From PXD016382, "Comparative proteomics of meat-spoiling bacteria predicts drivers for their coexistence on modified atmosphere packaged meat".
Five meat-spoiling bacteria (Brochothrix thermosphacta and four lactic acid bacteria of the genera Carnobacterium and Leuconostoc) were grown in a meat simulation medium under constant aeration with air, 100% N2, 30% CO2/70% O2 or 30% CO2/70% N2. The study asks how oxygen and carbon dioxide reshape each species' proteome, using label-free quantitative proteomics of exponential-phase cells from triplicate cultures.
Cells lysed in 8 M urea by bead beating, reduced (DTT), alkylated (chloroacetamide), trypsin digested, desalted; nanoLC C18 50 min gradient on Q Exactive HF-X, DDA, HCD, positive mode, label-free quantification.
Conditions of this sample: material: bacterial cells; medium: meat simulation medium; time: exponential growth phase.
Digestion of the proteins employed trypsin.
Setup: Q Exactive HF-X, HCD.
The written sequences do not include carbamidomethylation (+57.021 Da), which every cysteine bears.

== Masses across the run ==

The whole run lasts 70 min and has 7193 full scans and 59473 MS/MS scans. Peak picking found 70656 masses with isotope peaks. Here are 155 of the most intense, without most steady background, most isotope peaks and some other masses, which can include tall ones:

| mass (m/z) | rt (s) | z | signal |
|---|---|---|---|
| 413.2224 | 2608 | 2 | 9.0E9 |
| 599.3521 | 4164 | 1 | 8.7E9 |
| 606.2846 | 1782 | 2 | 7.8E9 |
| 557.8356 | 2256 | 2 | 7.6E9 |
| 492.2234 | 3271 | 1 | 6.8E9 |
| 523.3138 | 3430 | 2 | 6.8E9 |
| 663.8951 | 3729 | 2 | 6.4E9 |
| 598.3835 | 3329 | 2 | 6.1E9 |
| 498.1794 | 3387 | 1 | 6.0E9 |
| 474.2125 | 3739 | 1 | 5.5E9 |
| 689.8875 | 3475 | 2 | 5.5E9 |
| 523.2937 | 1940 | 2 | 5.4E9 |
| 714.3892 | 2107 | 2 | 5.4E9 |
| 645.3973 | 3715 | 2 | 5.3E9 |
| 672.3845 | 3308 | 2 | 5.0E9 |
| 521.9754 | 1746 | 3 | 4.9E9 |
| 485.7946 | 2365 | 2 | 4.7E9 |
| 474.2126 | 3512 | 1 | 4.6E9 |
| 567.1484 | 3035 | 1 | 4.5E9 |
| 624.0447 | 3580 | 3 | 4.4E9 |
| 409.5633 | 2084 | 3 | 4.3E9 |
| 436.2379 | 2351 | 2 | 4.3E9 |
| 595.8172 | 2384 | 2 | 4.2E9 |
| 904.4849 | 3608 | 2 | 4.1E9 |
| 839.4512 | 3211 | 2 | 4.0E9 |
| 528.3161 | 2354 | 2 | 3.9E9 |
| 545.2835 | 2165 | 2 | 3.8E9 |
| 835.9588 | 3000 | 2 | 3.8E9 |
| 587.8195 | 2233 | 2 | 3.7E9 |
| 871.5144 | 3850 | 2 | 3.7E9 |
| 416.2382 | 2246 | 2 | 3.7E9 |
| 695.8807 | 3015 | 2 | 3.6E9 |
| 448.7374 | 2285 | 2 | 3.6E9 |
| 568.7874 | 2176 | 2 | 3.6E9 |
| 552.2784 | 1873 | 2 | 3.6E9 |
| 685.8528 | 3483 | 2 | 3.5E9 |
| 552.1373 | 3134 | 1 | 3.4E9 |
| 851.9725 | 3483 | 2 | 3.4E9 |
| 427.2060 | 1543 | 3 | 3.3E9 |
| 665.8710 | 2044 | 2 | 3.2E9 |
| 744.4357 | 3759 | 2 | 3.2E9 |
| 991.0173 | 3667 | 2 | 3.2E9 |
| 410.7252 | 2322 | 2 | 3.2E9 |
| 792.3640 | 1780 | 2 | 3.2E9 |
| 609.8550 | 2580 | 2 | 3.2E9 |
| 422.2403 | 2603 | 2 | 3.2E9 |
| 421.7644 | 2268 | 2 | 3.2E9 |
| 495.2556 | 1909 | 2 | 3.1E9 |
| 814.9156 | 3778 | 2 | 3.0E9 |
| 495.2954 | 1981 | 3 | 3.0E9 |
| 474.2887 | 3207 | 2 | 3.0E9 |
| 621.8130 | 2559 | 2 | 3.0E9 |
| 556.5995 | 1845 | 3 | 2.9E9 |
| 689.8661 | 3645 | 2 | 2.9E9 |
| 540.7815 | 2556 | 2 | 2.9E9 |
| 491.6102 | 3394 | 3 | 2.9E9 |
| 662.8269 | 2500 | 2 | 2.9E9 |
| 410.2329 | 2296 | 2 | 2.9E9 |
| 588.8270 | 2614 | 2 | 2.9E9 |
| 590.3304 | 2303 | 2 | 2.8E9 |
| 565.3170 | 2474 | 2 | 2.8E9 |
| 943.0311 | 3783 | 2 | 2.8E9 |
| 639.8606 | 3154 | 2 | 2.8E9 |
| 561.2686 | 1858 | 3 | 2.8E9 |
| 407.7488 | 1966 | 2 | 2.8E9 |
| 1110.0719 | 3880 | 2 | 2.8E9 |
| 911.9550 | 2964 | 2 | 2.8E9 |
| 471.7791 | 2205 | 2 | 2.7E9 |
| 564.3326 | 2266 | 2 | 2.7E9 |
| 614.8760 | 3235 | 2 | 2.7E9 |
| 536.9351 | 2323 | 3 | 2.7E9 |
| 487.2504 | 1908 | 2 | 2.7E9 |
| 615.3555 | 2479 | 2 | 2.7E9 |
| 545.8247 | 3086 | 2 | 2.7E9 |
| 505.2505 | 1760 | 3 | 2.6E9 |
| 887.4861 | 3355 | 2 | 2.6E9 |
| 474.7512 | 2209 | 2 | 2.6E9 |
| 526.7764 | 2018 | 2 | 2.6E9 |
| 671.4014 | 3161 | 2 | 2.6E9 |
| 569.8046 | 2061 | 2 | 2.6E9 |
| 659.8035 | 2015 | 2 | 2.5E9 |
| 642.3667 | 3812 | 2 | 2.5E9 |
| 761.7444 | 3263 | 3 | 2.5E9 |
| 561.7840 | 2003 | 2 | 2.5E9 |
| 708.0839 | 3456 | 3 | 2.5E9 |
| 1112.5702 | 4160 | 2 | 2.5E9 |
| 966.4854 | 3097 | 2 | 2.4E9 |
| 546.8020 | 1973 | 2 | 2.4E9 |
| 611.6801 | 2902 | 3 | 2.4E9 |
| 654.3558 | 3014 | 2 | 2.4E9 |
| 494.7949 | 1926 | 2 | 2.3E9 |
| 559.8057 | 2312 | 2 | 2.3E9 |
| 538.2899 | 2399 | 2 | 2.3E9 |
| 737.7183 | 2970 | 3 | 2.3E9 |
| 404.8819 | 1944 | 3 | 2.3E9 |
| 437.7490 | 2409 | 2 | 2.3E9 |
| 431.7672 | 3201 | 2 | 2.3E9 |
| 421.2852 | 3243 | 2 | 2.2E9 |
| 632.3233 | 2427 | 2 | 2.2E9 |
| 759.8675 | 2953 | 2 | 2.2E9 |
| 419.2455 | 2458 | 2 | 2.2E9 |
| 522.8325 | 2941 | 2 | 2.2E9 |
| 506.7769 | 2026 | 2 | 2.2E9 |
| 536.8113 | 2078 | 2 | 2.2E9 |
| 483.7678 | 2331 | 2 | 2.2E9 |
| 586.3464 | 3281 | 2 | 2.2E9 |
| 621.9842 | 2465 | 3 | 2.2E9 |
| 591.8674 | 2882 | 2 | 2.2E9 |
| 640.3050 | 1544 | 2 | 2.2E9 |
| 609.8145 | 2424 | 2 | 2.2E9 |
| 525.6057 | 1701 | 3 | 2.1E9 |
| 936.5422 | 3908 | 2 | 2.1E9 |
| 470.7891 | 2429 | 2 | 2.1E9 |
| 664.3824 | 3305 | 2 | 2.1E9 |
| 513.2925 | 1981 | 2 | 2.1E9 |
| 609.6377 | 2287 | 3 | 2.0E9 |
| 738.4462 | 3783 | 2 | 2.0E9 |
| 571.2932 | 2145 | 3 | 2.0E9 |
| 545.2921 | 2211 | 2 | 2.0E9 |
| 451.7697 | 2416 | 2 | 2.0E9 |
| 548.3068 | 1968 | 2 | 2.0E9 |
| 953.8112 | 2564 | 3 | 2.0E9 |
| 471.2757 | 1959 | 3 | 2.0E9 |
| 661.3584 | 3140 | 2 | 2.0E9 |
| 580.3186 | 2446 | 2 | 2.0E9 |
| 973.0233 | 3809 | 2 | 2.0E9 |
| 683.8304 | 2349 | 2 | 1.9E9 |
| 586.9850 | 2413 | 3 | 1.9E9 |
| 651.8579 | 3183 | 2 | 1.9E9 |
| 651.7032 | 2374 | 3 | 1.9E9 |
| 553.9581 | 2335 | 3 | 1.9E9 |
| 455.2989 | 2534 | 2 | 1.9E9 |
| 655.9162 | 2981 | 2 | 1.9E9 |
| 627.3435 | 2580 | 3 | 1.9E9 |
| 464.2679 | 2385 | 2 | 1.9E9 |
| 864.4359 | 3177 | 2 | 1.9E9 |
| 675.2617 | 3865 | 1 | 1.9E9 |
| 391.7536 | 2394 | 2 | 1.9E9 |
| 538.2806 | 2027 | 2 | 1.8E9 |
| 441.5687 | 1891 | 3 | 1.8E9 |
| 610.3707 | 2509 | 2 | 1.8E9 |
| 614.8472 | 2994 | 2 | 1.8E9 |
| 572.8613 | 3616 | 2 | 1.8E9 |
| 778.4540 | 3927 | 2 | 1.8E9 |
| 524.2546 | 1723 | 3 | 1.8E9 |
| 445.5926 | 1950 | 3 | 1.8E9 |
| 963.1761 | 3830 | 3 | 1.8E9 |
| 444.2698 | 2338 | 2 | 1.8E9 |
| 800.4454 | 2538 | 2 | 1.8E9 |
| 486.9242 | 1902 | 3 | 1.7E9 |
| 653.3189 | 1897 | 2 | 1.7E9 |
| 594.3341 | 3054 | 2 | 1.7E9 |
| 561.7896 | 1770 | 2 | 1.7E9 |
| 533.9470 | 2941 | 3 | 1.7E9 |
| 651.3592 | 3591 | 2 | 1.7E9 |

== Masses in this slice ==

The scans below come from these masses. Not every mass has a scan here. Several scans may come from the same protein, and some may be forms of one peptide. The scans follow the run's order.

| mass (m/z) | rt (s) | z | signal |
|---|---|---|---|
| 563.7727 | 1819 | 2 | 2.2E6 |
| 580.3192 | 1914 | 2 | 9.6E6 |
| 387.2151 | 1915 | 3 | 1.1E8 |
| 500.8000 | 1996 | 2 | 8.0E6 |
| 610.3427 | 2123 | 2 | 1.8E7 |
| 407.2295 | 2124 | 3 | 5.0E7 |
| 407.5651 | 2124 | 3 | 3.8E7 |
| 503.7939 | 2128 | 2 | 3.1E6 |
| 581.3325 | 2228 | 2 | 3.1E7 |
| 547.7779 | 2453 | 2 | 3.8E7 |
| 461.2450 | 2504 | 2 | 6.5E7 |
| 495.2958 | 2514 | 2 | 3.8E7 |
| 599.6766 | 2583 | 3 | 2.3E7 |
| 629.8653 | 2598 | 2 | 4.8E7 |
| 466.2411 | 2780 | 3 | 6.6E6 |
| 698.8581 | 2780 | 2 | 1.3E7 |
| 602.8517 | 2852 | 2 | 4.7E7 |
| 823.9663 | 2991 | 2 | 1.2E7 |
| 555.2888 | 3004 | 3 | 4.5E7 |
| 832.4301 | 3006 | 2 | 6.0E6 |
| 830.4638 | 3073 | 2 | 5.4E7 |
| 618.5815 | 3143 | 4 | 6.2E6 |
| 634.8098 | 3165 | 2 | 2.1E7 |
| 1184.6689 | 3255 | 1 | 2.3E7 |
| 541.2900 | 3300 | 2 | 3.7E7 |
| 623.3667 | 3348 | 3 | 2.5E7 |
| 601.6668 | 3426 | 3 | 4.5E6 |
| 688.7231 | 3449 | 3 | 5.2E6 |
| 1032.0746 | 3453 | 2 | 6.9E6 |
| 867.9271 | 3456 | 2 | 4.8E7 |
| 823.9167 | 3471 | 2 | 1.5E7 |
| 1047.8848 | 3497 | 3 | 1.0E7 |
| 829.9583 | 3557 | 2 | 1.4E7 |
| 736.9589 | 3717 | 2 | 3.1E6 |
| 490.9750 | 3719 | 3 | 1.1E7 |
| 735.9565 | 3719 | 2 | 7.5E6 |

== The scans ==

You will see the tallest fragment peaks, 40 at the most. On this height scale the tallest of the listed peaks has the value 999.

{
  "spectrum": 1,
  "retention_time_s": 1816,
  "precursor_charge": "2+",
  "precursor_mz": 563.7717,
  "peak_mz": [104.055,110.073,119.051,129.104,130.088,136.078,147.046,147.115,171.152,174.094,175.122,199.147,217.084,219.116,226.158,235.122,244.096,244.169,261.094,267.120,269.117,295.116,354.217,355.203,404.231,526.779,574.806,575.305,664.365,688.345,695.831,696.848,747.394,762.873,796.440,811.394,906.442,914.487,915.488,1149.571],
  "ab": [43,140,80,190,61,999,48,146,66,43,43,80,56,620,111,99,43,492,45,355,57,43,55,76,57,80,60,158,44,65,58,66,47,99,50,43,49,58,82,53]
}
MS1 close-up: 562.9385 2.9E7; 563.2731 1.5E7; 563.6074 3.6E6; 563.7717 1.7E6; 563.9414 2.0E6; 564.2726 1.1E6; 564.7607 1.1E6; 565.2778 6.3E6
ID: TDVM(ox)M(ox)ITQR
ID confidence: highly likely
Source protein: DNA topoisomerase 4 subunit A (parC, A0A7Z8CX63)
Assignments:
104.055	immonium M
175.122	y1
217.084	b2
404.231	y3
811.394	y6

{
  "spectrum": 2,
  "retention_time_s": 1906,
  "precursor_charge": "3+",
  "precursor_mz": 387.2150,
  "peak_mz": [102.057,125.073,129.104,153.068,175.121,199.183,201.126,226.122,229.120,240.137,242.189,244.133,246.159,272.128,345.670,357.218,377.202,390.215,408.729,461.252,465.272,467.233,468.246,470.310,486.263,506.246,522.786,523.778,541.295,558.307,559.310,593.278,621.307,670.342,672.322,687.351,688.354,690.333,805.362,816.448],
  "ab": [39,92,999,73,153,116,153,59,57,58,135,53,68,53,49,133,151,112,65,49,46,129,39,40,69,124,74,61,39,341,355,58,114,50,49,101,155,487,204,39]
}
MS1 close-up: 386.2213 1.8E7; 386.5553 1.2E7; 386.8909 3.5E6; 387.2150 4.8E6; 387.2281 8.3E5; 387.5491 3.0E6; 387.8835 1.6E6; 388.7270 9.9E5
ID: ILKDPSEMAR
ID confidence: almost certain
Source protein: DNA topoisomerase 4 subunit A (parC, A0A7Z8CX63)
Assignments:
102.057	immonium E
175.121	y1
199.183	a2
246.159	y2
345.670	y6(2+)
357.218	internal-LKD
377.202	y3
467.233	y8(2+)
506.246	y4
523.778	y9(2+)
593.278	y5
672.322	y6-H2O
690.333	y6
805.362	y7
Likely interfering peptide: IDLKEPATNR [z=3] - b2 229.120, y3 390.215, y4 461.252, y5 558.307, y6 687.351

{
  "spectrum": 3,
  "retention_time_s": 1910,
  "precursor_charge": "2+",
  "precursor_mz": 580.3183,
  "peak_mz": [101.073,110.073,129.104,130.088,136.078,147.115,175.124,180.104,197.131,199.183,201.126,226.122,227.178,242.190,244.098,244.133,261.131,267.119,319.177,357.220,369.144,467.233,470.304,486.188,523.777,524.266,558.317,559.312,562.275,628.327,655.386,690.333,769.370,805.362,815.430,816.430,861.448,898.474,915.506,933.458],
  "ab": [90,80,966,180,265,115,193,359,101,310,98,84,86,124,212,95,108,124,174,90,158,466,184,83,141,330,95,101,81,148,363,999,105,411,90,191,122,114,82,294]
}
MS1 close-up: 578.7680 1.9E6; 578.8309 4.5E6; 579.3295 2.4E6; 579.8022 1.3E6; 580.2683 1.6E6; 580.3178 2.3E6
Same neutral mass as scan 2, at another charge and at about the same time. Shared peaks include scan 2's y1, y6, y7, y8(2+) and y9(2+).
ID: ILKDPSEMAR
ID confidence: highly likely
Source protein: DNA topoisomerase 4 subunit A (parC, A0A7Z8CX63)
Assignments:
175.124	y1
199.183	a2
227.178	b2
357.220	internal-LKD
467.233	y8(2+)
470.304	b4
523.777	y9(2+)
690.333	y6
805.362	y7
933.458	y8

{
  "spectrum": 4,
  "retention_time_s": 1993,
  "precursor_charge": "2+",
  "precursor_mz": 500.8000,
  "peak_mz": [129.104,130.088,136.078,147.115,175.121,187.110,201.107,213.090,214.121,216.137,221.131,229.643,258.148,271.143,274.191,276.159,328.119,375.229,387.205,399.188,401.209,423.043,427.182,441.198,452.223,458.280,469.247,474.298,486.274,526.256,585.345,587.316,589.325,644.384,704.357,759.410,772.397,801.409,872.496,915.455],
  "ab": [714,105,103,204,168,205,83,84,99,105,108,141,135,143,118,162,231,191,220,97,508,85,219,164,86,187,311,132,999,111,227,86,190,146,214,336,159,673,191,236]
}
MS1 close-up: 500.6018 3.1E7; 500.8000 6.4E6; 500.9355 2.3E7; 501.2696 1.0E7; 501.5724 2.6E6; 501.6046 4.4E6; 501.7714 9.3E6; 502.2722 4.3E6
ID: KIDGIAEVR
ID confidence: highly likely
Source protein: DNA topoisomerase 4 subunit A (parC, A0A7Z8CX63)
Assignments:
175.121	y1
274.191	y2
644.384	y6
759.410	y7
872.496	y8

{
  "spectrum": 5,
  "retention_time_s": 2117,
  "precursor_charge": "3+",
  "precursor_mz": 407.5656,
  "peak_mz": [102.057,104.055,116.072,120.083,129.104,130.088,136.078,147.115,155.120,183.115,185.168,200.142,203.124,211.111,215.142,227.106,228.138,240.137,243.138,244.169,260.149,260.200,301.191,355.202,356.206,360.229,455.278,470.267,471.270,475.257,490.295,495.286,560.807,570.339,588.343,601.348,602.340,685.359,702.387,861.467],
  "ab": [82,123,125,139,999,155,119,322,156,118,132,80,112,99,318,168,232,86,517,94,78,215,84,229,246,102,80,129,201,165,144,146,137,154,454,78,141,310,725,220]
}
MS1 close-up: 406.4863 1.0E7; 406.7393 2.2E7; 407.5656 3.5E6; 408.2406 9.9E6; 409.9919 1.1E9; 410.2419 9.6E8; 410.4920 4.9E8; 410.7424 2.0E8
ID: VMKEELTEIK isolated at M+1
ID confidence: almost certain
Source protein: DNA topoisomerase 4 subunit A (parC, A0A7Z8CX63)
Assignments:
102.057	immonium E
104.055	immonium M
129.104	y1-H2O
130.088	y1-NH3
147.115	y1
203.124	a2
260.200	y2
490.295	y4
495.286	y8(2+)
560.807	y9(2+)
861.467	y7

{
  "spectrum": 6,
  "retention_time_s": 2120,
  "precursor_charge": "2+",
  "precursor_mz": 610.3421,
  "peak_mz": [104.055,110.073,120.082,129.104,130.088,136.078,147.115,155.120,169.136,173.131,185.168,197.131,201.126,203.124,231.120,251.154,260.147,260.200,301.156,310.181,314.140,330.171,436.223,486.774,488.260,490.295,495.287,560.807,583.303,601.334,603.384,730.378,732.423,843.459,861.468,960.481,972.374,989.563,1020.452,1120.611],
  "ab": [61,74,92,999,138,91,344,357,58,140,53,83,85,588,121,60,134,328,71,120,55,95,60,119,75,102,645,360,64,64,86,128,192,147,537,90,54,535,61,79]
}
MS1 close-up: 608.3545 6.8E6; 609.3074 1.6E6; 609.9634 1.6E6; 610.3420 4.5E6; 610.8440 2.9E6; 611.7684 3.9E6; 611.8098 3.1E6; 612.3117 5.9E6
ID: VMKEELTEIK
ID confidence: almost certain
Source protein: DNA topoisomerase 4 subunit A (parC, A0A7Z8CX63)
Assignments:
104.055	immonium M
129.104	y1-H2O
130.088	y1-NH3
147.115	y1
203.124	a2
231.120	b2
260.147	internal-MK
260.200	y2
486.774	y8-NH3(2+)
488.260	b4
490.295	y4
495.287	y8(2+)
560.807	y9(2+)
601.334	precursor-H2O(2+)
603.384	y5
732.423	y6
843.459	y7-H2O
861.468	y7
960.481	b8
989.563	y8
1120.611	y9

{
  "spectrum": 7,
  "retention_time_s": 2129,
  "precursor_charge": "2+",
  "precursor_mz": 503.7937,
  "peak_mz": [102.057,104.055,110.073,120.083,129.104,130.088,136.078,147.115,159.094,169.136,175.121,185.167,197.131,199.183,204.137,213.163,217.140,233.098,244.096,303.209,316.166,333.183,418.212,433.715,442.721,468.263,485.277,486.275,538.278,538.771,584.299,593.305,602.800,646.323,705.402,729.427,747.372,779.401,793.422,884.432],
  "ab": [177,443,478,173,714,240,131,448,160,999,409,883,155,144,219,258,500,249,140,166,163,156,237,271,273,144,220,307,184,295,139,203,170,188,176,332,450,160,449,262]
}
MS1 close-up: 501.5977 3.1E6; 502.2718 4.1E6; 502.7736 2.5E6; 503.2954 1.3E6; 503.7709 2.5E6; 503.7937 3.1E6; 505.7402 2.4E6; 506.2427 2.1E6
ID: unknown

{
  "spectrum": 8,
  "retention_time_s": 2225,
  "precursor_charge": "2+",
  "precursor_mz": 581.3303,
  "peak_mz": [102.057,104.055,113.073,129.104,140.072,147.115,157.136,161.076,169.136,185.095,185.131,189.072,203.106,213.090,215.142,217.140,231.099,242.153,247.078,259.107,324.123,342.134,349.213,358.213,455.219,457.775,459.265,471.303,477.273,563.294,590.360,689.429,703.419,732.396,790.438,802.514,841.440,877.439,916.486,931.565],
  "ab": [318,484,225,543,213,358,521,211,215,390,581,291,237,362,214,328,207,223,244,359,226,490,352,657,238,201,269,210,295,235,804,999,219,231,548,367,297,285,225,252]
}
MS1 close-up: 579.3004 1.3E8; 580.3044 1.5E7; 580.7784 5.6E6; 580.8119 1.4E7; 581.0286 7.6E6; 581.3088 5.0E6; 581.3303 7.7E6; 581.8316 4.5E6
ID: ETEIVIQTTK
ID confidence: almost certain
Source protein: DNA topoisomerase 4 subunit A (parC, A0A7Z8CX63)
Assignments:
102.057	a1
129.104	y1-H2O
147.115	y1
203.106	a2
213.090	b2-H2O
231.099	b2
342.134	b3-H2O
349.213	y3
455.219	b4-H2O
457.775	y8-NH3(2+)
459.265	y4-H2O
477.273	y4
590.360	y5
689.429	y6
802.514	y7
931.565	y8

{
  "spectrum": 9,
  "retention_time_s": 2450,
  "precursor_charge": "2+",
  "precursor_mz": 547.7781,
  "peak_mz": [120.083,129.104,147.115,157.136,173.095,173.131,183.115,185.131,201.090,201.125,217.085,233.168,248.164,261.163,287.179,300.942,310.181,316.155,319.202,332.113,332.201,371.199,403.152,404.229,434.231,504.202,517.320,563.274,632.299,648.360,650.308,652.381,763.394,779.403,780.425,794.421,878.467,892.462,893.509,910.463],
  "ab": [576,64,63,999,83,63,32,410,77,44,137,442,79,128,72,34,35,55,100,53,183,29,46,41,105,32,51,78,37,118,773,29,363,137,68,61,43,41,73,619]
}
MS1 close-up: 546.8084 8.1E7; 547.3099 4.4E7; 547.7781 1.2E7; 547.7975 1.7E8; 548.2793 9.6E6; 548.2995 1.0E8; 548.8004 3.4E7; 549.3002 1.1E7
Against scan 1, this peptide measures about 31.99 Da lighter. Shared peaks include that scan's b2 and y3. Moved by the same mass: scan 1's y6 to 779.403.
ID: TDVMMITQR
ID confidence: highly likely
Source protein: DNA topoisomerase 4 subunit A (parC, A0A7Z8CX63)
Assignments:
217.085	b2
316.155	b3
404.229	y3
517.320	y4
648.360	y5
779.403	y6
878.467	y7
Likely interfering peptide: AIFISEDATK [z=2] - y1 147.115, b2 185.131, y2 248.164, y3 319.202, b3 332.201, y4 434.231, y5 563.274, y6 650.308, y7 763.394, y8 910.463

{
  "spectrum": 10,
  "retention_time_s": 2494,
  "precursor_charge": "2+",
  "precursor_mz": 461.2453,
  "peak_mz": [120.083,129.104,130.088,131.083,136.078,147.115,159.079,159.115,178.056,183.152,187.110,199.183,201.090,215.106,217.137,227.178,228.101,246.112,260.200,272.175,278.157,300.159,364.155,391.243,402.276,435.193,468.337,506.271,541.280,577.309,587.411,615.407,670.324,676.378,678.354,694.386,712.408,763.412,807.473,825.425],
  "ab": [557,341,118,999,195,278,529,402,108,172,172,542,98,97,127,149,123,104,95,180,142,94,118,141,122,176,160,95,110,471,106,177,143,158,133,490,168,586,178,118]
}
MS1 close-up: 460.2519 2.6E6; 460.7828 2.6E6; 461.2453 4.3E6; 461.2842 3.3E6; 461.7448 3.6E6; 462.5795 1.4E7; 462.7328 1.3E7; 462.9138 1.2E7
ID: SASVADLMK
ID confidence: almost certain
Source protein: DNA topoisomerase 4 subunit A (parC, A0A7Z8CX63)
Assignments:
129.104	y1-H2O
130.088	y1-NH3
131.083	a2
147.115	y1
159.079	b2
159.115	internal-SV-CO
187.110	internal-SV
228.101	b3-H2O
246.112	b3
278.157	y2
300.159	internal-ADL
391.243	y3
506.271	y4
577.309	y5
676.378	y6
763.412	y7

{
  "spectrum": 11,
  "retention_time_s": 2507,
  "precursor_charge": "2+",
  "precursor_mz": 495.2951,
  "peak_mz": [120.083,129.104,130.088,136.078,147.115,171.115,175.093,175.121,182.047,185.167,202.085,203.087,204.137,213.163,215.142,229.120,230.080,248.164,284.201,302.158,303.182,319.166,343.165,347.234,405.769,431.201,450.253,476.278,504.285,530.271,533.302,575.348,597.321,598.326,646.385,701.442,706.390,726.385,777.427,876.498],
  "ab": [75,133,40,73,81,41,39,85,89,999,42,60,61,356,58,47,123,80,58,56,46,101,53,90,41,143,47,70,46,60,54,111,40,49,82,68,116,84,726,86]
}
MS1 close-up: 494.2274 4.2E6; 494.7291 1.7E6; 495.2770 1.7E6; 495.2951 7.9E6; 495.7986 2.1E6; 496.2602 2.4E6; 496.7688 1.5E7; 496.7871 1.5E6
ID: LVAMVEVTK
ID confidence: almost certain
Source protein: DNA topoisomerase 4 subunit A (parC, A0A7Z8CX63)
Assignments:
129.104	y1-H2O
130.088	y1-NH3
147.115	y1
171.115	internal-VA
175.093	internal-AM-CO
185.167	a2
203.087	internal-AM
213.163	b2
229.120	internal-VE
248.164	y2
284.201	b3
302.158	internal-VAM
347.234	y3
431.201	internal-AMVE
476.278	y4
575.348	y5
706.390	y6
777.427	y7
876.498	y8

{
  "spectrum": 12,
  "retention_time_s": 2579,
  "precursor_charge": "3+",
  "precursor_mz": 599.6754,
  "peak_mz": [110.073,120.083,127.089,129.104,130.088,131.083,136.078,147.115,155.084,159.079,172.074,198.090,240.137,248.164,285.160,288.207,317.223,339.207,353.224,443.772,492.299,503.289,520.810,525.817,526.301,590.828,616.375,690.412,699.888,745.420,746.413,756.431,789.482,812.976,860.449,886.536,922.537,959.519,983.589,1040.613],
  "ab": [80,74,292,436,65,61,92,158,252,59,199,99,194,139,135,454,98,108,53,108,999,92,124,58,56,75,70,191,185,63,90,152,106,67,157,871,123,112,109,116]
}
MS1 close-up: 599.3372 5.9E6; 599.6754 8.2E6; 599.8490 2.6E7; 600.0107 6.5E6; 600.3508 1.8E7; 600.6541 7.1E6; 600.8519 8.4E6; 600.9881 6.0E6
ID: GNLIYRPVHEITDLR isolated at M+1
ID confidence: highly likely
Source protein: DNA topoisomerase 4 subunit A (parC, A0A7Z8CX63)
Assignments:
110.073	immonium H
136.078	immonium Y
172.074	b2
285.160	b3
288.207	y2
699.888	y11(2+)
746.413	y6
756.431	y12(2+)
812.976	y13(2+)

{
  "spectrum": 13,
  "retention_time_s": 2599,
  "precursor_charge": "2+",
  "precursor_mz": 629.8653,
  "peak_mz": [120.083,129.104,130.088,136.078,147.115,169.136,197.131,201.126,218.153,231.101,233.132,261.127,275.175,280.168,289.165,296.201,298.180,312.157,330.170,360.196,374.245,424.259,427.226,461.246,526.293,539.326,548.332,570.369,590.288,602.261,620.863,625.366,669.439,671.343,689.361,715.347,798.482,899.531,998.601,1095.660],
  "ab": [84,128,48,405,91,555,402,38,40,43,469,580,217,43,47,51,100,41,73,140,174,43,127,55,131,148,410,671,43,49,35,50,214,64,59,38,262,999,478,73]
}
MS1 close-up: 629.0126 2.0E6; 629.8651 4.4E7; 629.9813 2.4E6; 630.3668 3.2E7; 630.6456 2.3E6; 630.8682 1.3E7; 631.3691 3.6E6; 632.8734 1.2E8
ID: YPVTEVPVVGAK
ID confidence: almost certain
Source protein: DNA topoisomerase 4 subunit A (parC, A0A7Z8CX63)
Assignments:
129.104	y1-H2O
130.088	y1-NH3
136.078	immonium Y
147.115	y1
169.136	internal-PV-CO
197.131	internal-PV
201.126	y2-NH3
218.153	y2
231.101	internal-TE
233.132	a2
261.127	b2
275.175	y3
280.168	internal-PVT-H2O
296.201	internal-VPV
298.180	internal-PVT
330.170	internal-VTE
360.196	b3
374.245	y4
424.259	internal-PVVGA
427.226	internal-PVTE
461.246	b4
526.293	internal-PVTEV
539.326	y11-H2O(2+)
548.332	y11(2+)
570.369	y6
590.288	b5
620.863	precursor-H2O(2+)
669.439	y7
671.343	b6-H2O
689.361	b6
798.482	y8
899.531	y9
998.601	y10
1095.660	y11

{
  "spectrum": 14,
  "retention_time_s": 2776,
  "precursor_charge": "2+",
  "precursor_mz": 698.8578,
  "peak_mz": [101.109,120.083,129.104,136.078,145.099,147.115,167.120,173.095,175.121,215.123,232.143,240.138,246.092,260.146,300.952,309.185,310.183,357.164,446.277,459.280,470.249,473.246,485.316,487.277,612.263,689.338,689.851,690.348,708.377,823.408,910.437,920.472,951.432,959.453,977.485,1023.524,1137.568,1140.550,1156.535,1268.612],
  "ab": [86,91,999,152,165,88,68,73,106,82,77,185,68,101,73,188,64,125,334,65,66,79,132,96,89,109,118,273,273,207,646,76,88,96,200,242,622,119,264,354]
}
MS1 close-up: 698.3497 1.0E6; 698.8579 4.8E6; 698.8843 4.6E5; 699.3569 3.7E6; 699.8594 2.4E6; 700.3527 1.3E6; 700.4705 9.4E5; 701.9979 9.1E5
ID: KMNLSDFDTLGR
ID confidence: almost certain
Source protein: DNA topoisomerase 4 subunit A (parC, A0A7Z8CX63)
Assignments:
101.109	a1
120.083	immonium F
175.121	y1
232.143	y2
246.092	internal-MN
260.146	b2
357.164	b3-NH3
446.277	y4
459.280	a4
470.249	b4-NH3
487.277	b4
689.338	b6
689.851	precursor-H2O(2+)
690.348	precursor-NH3(2+)
708.377	y6
823.408	y7
910.437	y8
951.432	b8
1023.524	y9
1137.568	y10
1268.612	y11

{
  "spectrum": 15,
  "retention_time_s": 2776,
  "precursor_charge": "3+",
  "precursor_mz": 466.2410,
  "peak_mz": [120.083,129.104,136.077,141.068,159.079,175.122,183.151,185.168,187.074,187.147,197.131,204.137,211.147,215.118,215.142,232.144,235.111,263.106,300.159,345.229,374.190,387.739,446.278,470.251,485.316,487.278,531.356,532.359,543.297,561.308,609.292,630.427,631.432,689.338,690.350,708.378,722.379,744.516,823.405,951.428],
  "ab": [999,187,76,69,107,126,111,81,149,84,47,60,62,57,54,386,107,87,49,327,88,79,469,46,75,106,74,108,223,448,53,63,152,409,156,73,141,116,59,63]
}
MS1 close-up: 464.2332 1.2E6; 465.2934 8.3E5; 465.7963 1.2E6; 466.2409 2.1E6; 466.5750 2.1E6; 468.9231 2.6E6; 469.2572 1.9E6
Same neutral mass as scan 14, at another charge and at about the same time. Shared peaks include scan 14's b4, b6, y1, y2, y4, y6 and y7.
ID: KMNLSDFDTLGR
ID confidence: almost certain
Source protein: DNA topoisomerase 4 subunit A (parC, A0A7Z8CX63)
Assignments:
120.083	immonium F
175.122	y1
187.147	internal-TL-CO
197.131	internal-TL-H2O
215.118	y2-NH3
215.142	internal-TL
232.144	y2
235.111	internal-DF-CO
263.106	internal-DF
345.229	y3
374.190	b3
446.278	y4
470.251	b4-NH3
487.278	b4
543.297	y5-H2O
561.308	y5
689.338	b6
708.378	y6
823.405	y7

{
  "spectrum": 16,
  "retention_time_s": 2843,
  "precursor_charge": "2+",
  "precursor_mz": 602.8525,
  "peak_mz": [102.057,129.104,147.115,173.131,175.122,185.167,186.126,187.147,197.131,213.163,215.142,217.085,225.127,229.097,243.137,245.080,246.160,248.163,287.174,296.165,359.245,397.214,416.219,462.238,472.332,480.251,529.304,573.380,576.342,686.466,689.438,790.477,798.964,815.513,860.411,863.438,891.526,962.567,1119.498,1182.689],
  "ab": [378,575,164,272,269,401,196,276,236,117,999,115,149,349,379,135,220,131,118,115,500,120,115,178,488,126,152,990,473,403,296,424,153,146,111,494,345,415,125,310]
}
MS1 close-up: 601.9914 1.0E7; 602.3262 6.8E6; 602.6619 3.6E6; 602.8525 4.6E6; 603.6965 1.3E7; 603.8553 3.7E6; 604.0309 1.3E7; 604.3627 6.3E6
ID: ELATTISQLTK
ID confidence: almost certain
Source protein: DNA topoisomerase 4 subunit A (parC, A0A7Z8CX63)
Assignments:
102.057	a1
129.104	y1-H2O
147.115	y1
215.142	a2
225.127	b2-H2O
243.137	b2
248.163	y2
296.165	b3-H2O
397.214	b4-H2O
576.342	y5
790.477	y7
891.526	y8
962.567	y9
Likely interfering peptide: TGKELSEDEELTILAR [z=3] - y1 175.122, y2 246.160, b3 287.174, y3 359.245, b4 416.219, y4 472.332, b5 529.304, y5 573.380, y6 686.466, y7 815.513, b8 860.411

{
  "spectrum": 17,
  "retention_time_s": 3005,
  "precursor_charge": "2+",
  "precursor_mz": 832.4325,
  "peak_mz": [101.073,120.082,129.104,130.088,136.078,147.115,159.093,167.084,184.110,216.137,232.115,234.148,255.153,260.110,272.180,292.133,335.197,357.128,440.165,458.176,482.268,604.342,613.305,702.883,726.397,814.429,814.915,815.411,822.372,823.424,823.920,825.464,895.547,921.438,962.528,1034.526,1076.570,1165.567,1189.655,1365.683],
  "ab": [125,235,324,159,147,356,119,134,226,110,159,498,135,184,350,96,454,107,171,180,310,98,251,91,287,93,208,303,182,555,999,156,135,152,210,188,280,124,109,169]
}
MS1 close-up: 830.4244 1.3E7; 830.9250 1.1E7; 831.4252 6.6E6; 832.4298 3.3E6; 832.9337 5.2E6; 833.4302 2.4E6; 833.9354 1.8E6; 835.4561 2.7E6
ID: QMNTLNHVLMFTSK
ID confidence: almost certain
Source protein: DNA topoisomerase 4 subunit A (parC, A0A7Z8CX63)
Assignments:
101.073	a1
120.082	immonium F
129.104	y1-H2O
130.088	y1-NH3
147.115	y1
216.137	y2-H2O
232.115	a2
234.148	y2
260.110	b2
335.197	y3
357.128	b3-NH3
458.176	b4-NH3
482.268	y4
613.305	y5
702.883	y12(2+)
726.397	y6
822.372	b7-NH3
823.424	precursor-H2O(2+)
823.920	precursor-NH3(2+)
825.464	y7
921.438	b8-NH3
962.528	y8
1034.526	b9-NH3
1076.570	y9
1165.567	b10-NH3
1189.655	y10

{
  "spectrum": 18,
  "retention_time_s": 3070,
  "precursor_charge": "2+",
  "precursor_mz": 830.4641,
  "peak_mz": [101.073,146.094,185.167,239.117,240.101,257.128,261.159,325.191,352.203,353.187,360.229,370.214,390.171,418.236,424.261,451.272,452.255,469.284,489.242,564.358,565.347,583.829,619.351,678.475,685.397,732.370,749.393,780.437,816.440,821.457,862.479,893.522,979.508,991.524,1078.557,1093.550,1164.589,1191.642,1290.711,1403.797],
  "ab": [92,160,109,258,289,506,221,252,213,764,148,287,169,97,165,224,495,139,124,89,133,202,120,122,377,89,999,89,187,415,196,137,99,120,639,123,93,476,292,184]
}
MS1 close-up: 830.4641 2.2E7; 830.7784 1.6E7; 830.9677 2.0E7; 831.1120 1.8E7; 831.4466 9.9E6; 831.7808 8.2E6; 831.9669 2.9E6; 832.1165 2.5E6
ID: QQIVISEIPYEVNK
ID confidence: almost certain
Source protein: DNA topoisomerase 4 subunit A (parC, A0A7Z8CX63)
Assignments:
101.073	a1
239.117	b2-H2O
240.101	b2-NH3
257.128	b2
261.159	y2
352.203	b3-H2O
353.187	b3-NH3
360.229	y3
370.214	b3
390.171	internal-PYE
451.272	b4-H2O
452.255	b4-NH3
469.284	b4
489.242	internal-PYEV
564.358	b5-H2O
565.347	b5-NH3
732.370	y6-NH3
749.393	y6
780.437	b7-H2O
821.457	precursor-H2O(2+)
862.479	y7
893.522	b8-H2O
991.524	y8
1078.557	y9
1191.642	y10
1290.711	y11
1403.797	y12
Likely interfering peptide: RPVVLLCTSGTAAANYMPAVAEAK [z=3] - y4 418.236, b6 678.475, y7 685.397, y8 816.440, y9 979.508, y10 1093.550, y11 1164.589

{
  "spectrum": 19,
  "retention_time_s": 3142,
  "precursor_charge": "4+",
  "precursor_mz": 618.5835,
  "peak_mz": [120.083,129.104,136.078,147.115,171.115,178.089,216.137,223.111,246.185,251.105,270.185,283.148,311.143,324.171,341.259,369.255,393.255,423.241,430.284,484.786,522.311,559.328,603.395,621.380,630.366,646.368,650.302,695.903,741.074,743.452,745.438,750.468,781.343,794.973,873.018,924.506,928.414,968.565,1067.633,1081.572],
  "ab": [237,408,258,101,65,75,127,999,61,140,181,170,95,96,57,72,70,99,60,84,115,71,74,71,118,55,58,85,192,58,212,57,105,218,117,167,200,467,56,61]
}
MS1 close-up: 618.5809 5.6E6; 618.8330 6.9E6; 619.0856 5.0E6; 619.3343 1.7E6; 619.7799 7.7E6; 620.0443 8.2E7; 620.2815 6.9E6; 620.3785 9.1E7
ID: SYSASKPEELGIKDTDFPIFVK
ID confidence: highly likely
Source protein: DNA topoisomerase 4 subunit A (parC, A0A7Z8CX63)
Assignments:
120.083	immonium F
129.104	y1-H2O
136.078	immonium Y
147.115	y1
171.115	internal-LG
216.137	internal-SK
223.111	a2
246.185	y2
251.105	b2
393.255	y3
603.395	y5
741.074	y20(3+)
750.468	y6
924.506	y16(2+)
1081.572	y9

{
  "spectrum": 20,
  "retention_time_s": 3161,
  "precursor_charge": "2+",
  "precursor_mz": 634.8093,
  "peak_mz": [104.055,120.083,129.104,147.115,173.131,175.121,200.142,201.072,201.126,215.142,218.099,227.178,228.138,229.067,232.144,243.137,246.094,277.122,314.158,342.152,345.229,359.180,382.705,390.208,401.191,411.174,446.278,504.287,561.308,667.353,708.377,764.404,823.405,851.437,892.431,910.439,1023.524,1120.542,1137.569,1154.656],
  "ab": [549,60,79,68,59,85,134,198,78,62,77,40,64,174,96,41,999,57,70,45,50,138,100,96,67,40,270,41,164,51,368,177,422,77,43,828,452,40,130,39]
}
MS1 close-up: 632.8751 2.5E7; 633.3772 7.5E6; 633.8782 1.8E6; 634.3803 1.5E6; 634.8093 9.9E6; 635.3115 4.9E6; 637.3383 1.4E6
Against scan 14, the neutral mass is about 128.10 Da lighter. Recurring here: scan 14's y1, y2, y4, y6, y7, y8, y9 and y10. Shifted by that mass: scan 14's b4 to 359.180 (b3 here).
ID: MNLSDFDTLGR
ID confidence: almost certain
Source protein: DNA topoisomerase 4 subunit A (parC, A0A7Z8CX63)
Assignments:
104.055	immonium M
120.083	immonium F
173.131	internal-LS-CO
175.121	y1
200.142	internal-NL-CO
201.126	internal-LS
215.142	internal-TL
218.099	a2
228.138	internal-NL
229.067	b2-NH3
232.144	y2
246.094	b2
342.152	b3-NH3
345.229	y3
359.180	b3
446.278	y4
561.308	y5
708.377	y6
823.405	y7
892.431	y8-H2O
910.439	y8
1023.524	y9
1120.542	y10-NH3
1137.569	y10

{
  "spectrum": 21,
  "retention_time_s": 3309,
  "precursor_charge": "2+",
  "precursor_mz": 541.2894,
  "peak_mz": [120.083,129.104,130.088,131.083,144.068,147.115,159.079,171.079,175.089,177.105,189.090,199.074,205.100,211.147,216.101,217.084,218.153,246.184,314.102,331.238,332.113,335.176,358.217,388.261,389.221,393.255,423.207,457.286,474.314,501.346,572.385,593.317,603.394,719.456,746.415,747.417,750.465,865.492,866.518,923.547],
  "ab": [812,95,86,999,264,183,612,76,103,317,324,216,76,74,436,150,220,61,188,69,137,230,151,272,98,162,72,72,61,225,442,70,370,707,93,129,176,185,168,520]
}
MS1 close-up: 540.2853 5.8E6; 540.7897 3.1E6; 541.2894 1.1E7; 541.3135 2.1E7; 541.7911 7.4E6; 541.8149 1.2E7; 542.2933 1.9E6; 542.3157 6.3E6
Relative to scan 19, this peptide measures about 1389.74 Da lighter. Shared peaks include that scan's y1, y2, y3, y5 and y6.
ID: DTDFPIFVK
ID confidence: almost certain
Source protein: DNA topoisomerase 4 subunit A (parC, A0A7Z8CX63)
Assignments:
120.083	immonium F
129.104	y1-H2O
130.088	y1-NH3
147.115	y1
189.090	a2
199.074	b2-H2O
217.084	b2
246.184	y2
314.102	b3-H2O
332.113	b3
358.217	internal-FPI
393.255	y3
457.286	internal-PIFV
603.394	y5
750.465	y6
865.492	y7
Likely interfering peptide: SAGFFALGIAK [z=2] - b2 159.079, b3 216.101, y2 218.153, y3 331.238, y4 388.261, y5 501.346, y6 572.385, y7 719.456, y9 923.547

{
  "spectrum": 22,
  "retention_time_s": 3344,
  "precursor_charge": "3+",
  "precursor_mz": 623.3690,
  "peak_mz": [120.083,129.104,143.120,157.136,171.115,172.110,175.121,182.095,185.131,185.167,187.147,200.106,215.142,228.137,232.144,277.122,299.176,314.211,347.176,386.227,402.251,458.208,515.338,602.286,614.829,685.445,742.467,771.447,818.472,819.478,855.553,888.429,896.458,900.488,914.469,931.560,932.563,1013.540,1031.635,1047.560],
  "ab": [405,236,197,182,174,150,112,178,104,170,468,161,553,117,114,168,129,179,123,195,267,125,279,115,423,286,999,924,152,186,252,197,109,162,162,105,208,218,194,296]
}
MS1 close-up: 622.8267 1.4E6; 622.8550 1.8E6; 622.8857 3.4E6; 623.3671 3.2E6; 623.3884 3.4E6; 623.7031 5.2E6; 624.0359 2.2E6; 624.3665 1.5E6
ID: AINLKDGDSVIGGLLINR
ID confidence: almost certain
Source protein: DNA topoisomerase 4 subunit A (parC, A0A7Z8CX63)
Assignments:
157.136	a2
175.121	y1
185.131	b2
228.137	internal-IGG
299.176	b3
402.251	y3
515.338	y4
685.445	y6
742.467	y7
855.553	y8
896.458	b9-H2O
914.469	b9
1013.540	b10

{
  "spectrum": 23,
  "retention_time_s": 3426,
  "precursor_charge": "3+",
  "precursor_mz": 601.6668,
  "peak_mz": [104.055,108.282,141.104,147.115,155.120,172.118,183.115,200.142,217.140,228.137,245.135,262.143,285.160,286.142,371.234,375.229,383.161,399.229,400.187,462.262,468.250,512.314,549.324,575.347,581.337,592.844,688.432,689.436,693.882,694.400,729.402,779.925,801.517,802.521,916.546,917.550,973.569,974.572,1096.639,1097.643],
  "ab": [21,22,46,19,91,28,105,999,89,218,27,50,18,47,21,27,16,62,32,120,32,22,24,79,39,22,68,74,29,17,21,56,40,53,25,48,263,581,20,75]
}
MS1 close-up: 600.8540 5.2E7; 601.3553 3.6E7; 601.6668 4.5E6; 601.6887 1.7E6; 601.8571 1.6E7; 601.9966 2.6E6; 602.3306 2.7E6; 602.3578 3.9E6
ID: MLTAYIDHQIEVLTR
ID confidence: about even
Source protein: DNA topoisomerase 4 subunit A (parC, A0A7Z8CX63), if the peptide is right
Assignments:
104.055	immonium M
217.140	a2
245.135	b2
371.234	y3-H2O
693.882	y11(2+)
729.402	y12(2+)
779.925	y13(2+)

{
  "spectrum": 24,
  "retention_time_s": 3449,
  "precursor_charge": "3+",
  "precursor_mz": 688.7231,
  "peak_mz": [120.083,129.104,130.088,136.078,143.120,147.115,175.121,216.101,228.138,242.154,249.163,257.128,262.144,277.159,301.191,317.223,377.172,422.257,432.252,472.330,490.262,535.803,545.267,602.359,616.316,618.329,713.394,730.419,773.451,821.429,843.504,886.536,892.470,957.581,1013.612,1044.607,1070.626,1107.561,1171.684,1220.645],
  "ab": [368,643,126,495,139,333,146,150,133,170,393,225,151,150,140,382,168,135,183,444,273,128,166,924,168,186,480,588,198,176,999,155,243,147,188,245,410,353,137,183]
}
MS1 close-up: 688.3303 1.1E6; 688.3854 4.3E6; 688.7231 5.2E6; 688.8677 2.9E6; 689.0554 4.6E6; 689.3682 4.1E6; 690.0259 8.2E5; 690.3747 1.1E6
ID: YLKGPDFATGGILQGLDGIK isolated at M+1
ID confidence: almost certain
Source protein: DNA topoisomerase 4 subunit A (parC, A0A7Z8CX63)
Assignments:
120.083	immonium F
129.104	y1-H2O
130.088	y1-NH3
136.078	immonium Y
147.115	y1
216.101	internal-TGG
228.138	internal-GGI
242.154	internal-LQ
249.163	a2
277.159	b2
317.223	y3
422.257	y8(2+)
432.252	y4
602.359	y6
713.394	y7-NH3
730.419	y7
821.429	b7
843.504	y8
892.470	b8
1013.612	y10
1070.626	y11
1107.561	b11
1171.684	y12
1220.645	b12

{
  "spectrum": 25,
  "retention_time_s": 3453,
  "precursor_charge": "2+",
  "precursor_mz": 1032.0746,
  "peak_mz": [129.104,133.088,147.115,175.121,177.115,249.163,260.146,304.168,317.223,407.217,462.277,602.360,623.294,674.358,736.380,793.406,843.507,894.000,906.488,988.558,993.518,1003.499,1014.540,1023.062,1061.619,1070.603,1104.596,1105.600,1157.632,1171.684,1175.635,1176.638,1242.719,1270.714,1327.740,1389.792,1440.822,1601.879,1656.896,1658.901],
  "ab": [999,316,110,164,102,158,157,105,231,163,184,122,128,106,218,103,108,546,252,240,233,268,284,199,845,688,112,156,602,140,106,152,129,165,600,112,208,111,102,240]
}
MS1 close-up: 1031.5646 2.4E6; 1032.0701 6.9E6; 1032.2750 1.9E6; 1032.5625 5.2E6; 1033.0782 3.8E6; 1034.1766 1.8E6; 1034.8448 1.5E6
ID: YLKGPDFATGGILQGLDGIK
ID confidence: almost certain
Source protein: DNA topoisomerase 4 subunit A (parC, A0A7Z8CX63)
Assignments:
129.104	y1-H2O
147.115	y1
249.163	a2
317.223	y3
462.277	b4
602.360	y6
674.358	b6
843.507	y8
894.000	y18(2+)
993.518	b9
1023.062	precursor-H2O(2+)
1171.684	y12
1242.719	y13
1389.792	y14
1601.879	y16
1658.901	y17

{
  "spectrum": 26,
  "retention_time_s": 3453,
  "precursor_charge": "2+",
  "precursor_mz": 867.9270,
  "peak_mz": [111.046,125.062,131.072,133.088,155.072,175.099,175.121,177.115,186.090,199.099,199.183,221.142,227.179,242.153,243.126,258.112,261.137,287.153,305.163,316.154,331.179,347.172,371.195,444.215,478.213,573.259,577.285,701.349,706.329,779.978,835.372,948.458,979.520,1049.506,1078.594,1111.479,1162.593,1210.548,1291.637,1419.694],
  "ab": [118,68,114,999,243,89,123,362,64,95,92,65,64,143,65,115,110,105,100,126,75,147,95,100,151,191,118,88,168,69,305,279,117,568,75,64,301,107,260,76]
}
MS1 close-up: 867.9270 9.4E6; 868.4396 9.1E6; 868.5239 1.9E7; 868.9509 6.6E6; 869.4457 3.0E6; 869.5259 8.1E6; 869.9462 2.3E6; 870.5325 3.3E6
ID: SDIQELTLEEVMGDR
ID confidence: almost certain
Source protein: DNA topoisomerase 4 subunit A (parC, A0A7Z8CX63)
Assignments:
175.121	y1
242.153	internal-IQ
258.112	internal-QE
316.154	b3
347.172	y3
371.195	internal-IQE
444.215	b4
478.213	y4
573.259	b5
577.285	y5
701.349	y12-H2O(2+)
706.329	y6
835.372	y7
948.458	y8
1049.506	y9
1162.593	y10
1291.637	y11
1419.694	y12

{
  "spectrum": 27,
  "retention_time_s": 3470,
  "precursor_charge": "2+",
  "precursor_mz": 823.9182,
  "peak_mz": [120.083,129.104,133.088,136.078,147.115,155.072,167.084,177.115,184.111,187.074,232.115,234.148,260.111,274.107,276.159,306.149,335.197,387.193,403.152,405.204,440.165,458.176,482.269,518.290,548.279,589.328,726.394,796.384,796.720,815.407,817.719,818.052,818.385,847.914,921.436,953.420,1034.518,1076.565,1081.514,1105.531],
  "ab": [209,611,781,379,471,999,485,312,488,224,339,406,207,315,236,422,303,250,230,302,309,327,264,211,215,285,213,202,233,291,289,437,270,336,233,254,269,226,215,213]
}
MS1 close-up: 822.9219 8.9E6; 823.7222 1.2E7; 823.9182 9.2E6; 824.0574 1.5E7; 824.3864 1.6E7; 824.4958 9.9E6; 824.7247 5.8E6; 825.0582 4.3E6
Relative to scan 17, this peptide measures about 17.03 Da lighter. Recurring here: that scan's y1, y2, y3, y4, y6 and y9.
ID: (pyro)-QMNTLNHVLMFTSK
ID confidence: almost certain
Source protein: DNA topoisomerase 4 subunit A (parC, A0A7Z8CX63)
Assignments:
120.083	immonium F
129.104	y1-H2O
147.115	y1
234.148	y2
335.197	y3
440.165	b4-H2O
458.176	b4
482.269	y4
726.394	y6
815.407	precursor-NH3(2+)
921.436	b8
1034.518	b9
1076.565	y9

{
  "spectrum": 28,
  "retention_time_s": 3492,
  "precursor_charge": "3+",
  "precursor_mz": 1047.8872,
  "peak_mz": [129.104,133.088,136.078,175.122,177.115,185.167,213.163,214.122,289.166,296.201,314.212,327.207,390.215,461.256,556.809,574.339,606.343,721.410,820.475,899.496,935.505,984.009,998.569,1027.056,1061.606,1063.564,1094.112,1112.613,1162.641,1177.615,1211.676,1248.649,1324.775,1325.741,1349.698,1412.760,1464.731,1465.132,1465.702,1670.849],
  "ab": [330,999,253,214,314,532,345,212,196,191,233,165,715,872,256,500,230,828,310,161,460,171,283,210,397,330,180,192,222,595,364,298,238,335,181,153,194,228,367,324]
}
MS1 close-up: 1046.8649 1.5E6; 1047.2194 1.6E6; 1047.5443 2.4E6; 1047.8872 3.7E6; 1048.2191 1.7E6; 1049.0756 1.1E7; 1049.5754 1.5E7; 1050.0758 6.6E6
ID: LKQATDELVNVIYSTDTANQDVFLATNR isolated at M+2
ID confidence: almost certain
Source protein: DNA topoisomerase 4 subunit A (parC, A0A7Z8CX63)
Assignments:
136.078	immonium Y
175.122	y1
177.115	b3-NH3(2+)
185.167	internal-LV-CO
213.163	internal-LV
214.122	internal-VN
289.166	y2
327.207	internal-LVN
390.215	y3
461.256	y4
556.809	b10(2+)
574.339	y5
606.343	b11(2+)
721.410	y6
820.475	y7
899.496	b8
935.505	y8
998.569	b9
1063.564	y9
1112.613	b10
1177.615	y10
1211.676	b11
1248.649	y11
1324.775	b12
1349.698	y12
1464.731	y13

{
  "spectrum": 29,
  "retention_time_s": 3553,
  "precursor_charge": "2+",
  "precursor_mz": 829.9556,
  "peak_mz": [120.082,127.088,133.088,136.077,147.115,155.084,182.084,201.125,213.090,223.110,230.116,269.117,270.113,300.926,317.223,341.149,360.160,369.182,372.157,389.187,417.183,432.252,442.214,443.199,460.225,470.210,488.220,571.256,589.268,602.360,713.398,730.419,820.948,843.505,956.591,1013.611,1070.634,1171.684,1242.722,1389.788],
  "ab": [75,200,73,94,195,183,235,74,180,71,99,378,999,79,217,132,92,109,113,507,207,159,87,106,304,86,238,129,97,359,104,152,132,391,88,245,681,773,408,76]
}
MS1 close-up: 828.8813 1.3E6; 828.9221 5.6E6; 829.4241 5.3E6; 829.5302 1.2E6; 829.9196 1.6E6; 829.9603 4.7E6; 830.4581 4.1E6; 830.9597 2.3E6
Against scan 25, this peptide measures about 404.24 Da lighter. Recurring here: that scan's y1, y3, y6, y8, y12, y13 and y14. Shifted by that mass: scan 25's b6 to 270.113 (b3 here), b9 to 589.268 (b6 here).
ID: GPDFATGGILQGLDGIK
ID confidence: almost certain
Source protein: DNA topoisomerase 4 subunit A (parC, A0A7Z8CX63)
Assignments:
120.082	immonium F
127.088	a2
147.115	y1
155.084	b2
213.090	internal-PD
230.116	internal-ATG
270.113	b3
317.223	y3
360.160	internal-PDF
389.187	a4
417.183	b4
432.252	y4
460.225	a5
470.210	b5-H2O
488.220	b5
571.256	b6-H2O
589.268	b6
602.360	y6
713.398	y7-NH3
730.419	y7
820.948	precursor-H2O(2+)
843.505	y8
956.591	y9
1013.611	y10
1070.634	y11
1171.684	y12
1242.722	y13
1389.788	y14

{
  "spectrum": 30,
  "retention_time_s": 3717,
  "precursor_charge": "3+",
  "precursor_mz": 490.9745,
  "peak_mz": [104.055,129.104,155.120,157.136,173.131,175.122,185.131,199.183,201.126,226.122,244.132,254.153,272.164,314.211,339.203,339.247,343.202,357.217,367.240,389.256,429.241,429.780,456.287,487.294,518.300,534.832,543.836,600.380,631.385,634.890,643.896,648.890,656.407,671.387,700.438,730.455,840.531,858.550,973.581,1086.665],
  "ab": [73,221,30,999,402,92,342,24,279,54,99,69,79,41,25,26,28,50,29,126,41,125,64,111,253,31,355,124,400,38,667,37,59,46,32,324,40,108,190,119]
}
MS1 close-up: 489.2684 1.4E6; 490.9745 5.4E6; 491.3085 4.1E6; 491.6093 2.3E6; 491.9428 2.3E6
ID: ALSILDKVIETIR
ID confidence: almost certain
Source protein: DNA topoisomerase 4 subunit A (parC, A0A7Z8CX63)
Assignments:
157.136	a2
173.131	internal-LS-CO
175.122	y1
185.131	b2
201.126	internal-LS
244.132	internal-DK
254.153	b3-H2O
272.164	b3
314.211	internal-LSI
343.202	internal-DKV
357.217	y6-NH3(2+)
367.240	b4-H2O
389.256	y3
429.241	internal-SILD
429.780	y7(2+)
456.287	internal-LDKV
487.294	y8(2+)
518.300	y4
534.832	y9-H2O(2+)
543.836	y9(2+)
600.380	y10(2+)
631.385	y5
634.890	y11-H2O(2+)
643.896	y11(2+)
700.438	y12(2+)
730.455	y6
840.531	b8
858.550	y7
973.581	y8
1086.665	y9

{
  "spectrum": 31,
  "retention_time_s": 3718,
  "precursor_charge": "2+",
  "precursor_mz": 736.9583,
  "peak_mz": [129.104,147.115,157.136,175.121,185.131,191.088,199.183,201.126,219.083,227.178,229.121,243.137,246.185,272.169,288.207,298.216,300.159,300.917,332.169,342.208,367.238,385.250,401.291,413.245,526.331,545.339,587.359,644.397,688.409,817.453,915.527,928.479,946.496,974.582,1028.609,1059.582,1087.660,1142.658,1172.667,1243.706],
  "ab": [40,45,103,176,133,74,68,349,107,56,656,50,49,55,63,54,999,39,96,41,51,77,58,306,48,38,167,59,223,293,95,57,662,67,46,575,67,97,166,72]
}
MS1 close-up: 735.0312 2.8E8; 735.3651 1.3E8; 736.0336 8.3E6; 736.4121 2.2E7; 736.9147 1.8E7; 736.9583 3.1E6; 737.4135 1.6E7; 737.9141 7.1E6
ID: ALSILDKVIETIR isolated at M+2
ID confidence: less likely
Source protein: DNA topoisomerase 4 subunit A (parC, A0A7Z8CX63), if the peptide is right
Assignments:
157.136	a2
175.121	y1
185.131	b2
288.207	y2
367.238	b4-H2O
385.250	b4

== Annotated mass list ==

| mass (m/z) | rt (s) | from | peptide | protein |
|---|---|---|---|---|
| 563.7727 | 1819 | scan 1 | TDVM(ox)M(ox)ITQR | parC |
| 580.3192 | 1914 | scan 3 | ILKDPSEMAR | parC |
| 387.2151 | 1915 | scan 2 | ILKDPSEMAR | parC |
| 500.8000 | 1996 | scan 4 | KIDGIAEVR | parC |
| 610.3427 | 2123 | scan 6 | VMKEELTEIK | parC |
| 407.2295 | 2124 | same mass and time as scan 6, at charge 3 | VMKEELTEIK | parC |
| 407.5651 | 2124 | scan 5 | VMKEELTEIK isolated at M+1 | parC |
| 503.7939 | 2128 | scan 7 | unknown | - |
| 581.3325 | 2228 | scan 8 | ETEIVIQTTK | parC |
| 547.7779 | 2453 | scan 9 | TDVMMITQR | parC |
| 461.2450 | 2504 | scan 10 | SASVADLMK | parC |
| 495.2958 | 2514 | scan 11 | LVAMVEVTK | parC |
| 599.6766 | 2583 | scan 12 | GNLIYRPVHEITDLR isolated at M+1 | parC |
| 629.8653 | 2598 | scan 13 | YPVTEVPVVGAK | parC |
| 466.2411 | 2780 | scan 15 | KMNLSDFDTLGR | parC |
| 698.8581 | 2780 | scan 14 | KMNLSDFDTLGR | parC |
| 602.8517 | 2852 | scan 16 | ELATTISQLTK | parC |
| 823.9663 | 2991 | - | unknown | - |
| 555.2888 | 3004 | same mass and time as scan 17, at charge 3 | QMNTLNHVLMFTSK | parC |
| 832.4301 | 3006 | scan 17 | QMNTLNHVLMFTSK | parC |
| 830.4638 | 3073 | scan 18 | QQIVISEIPYEVNK | parC |
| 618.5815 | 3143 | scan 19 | SYSASKPEELGIKDTDFPIFVK | parC |
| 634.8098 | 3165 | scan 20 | MNLSDFDTLGR | parC |
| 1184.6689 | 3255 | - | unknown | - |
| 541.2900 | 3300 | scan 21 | DTDFPIFVK | parC |
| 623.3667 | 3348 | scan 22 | AINLKDGDSVIGGLLINR | parC |
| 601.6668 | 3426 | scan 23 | MLTAYIDHQIEVLTR (uncertain) | parC, if the peptide is right |
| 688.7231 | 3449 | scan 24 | YLKGPDFATGGILQGLDGIK isolated at M+1 | parC |
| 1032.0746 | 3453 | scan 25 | YLKGPDFATGGILQGLDGIK | parC |
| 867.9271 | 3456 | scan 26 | SDIQELTLEEVMGDR | parC |
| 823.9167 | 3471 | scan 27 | (pyro)-QMNTLNHVLMFTSK | parC |
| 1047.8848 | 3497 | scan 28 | LKQATDELVNVIYSTDTANQDVFLATNR isolated at M+2 | parC |
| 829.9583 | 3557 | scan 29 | GPDFATGGILQGLDGIK | parC |
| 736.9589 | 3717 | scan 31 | ALSILDKVIETIR isolated at M+2 (only a guess) | parC, if the peptide is right |
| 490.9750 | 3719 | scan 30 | ALSILDKVIETIR | parC |
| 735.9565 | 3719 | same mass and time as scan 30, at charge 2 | ALSILDKVIETIR | parC |

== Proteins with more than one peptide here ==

- Scans 1, 2, 3, 4, 5, 6, 8, 9, 10, 11, 12, 13, 14, 15, 16, 17, 18, 19, 20, 21, 22, 24, 25, 26, 27, 28, 29 and 30: 22 peptides of DNA topoisomerase 4 subunit A (parC, A0A7Z8CX63). These scans cover residues 5-19, 201-229, 255-268, 283-291, 384-396, 444-474, 522-572, 640-667, 673-684, 690-707, 712-720, 725-736 and 754-772 of its 822 residues. Scans 23 and 31 may belong here too.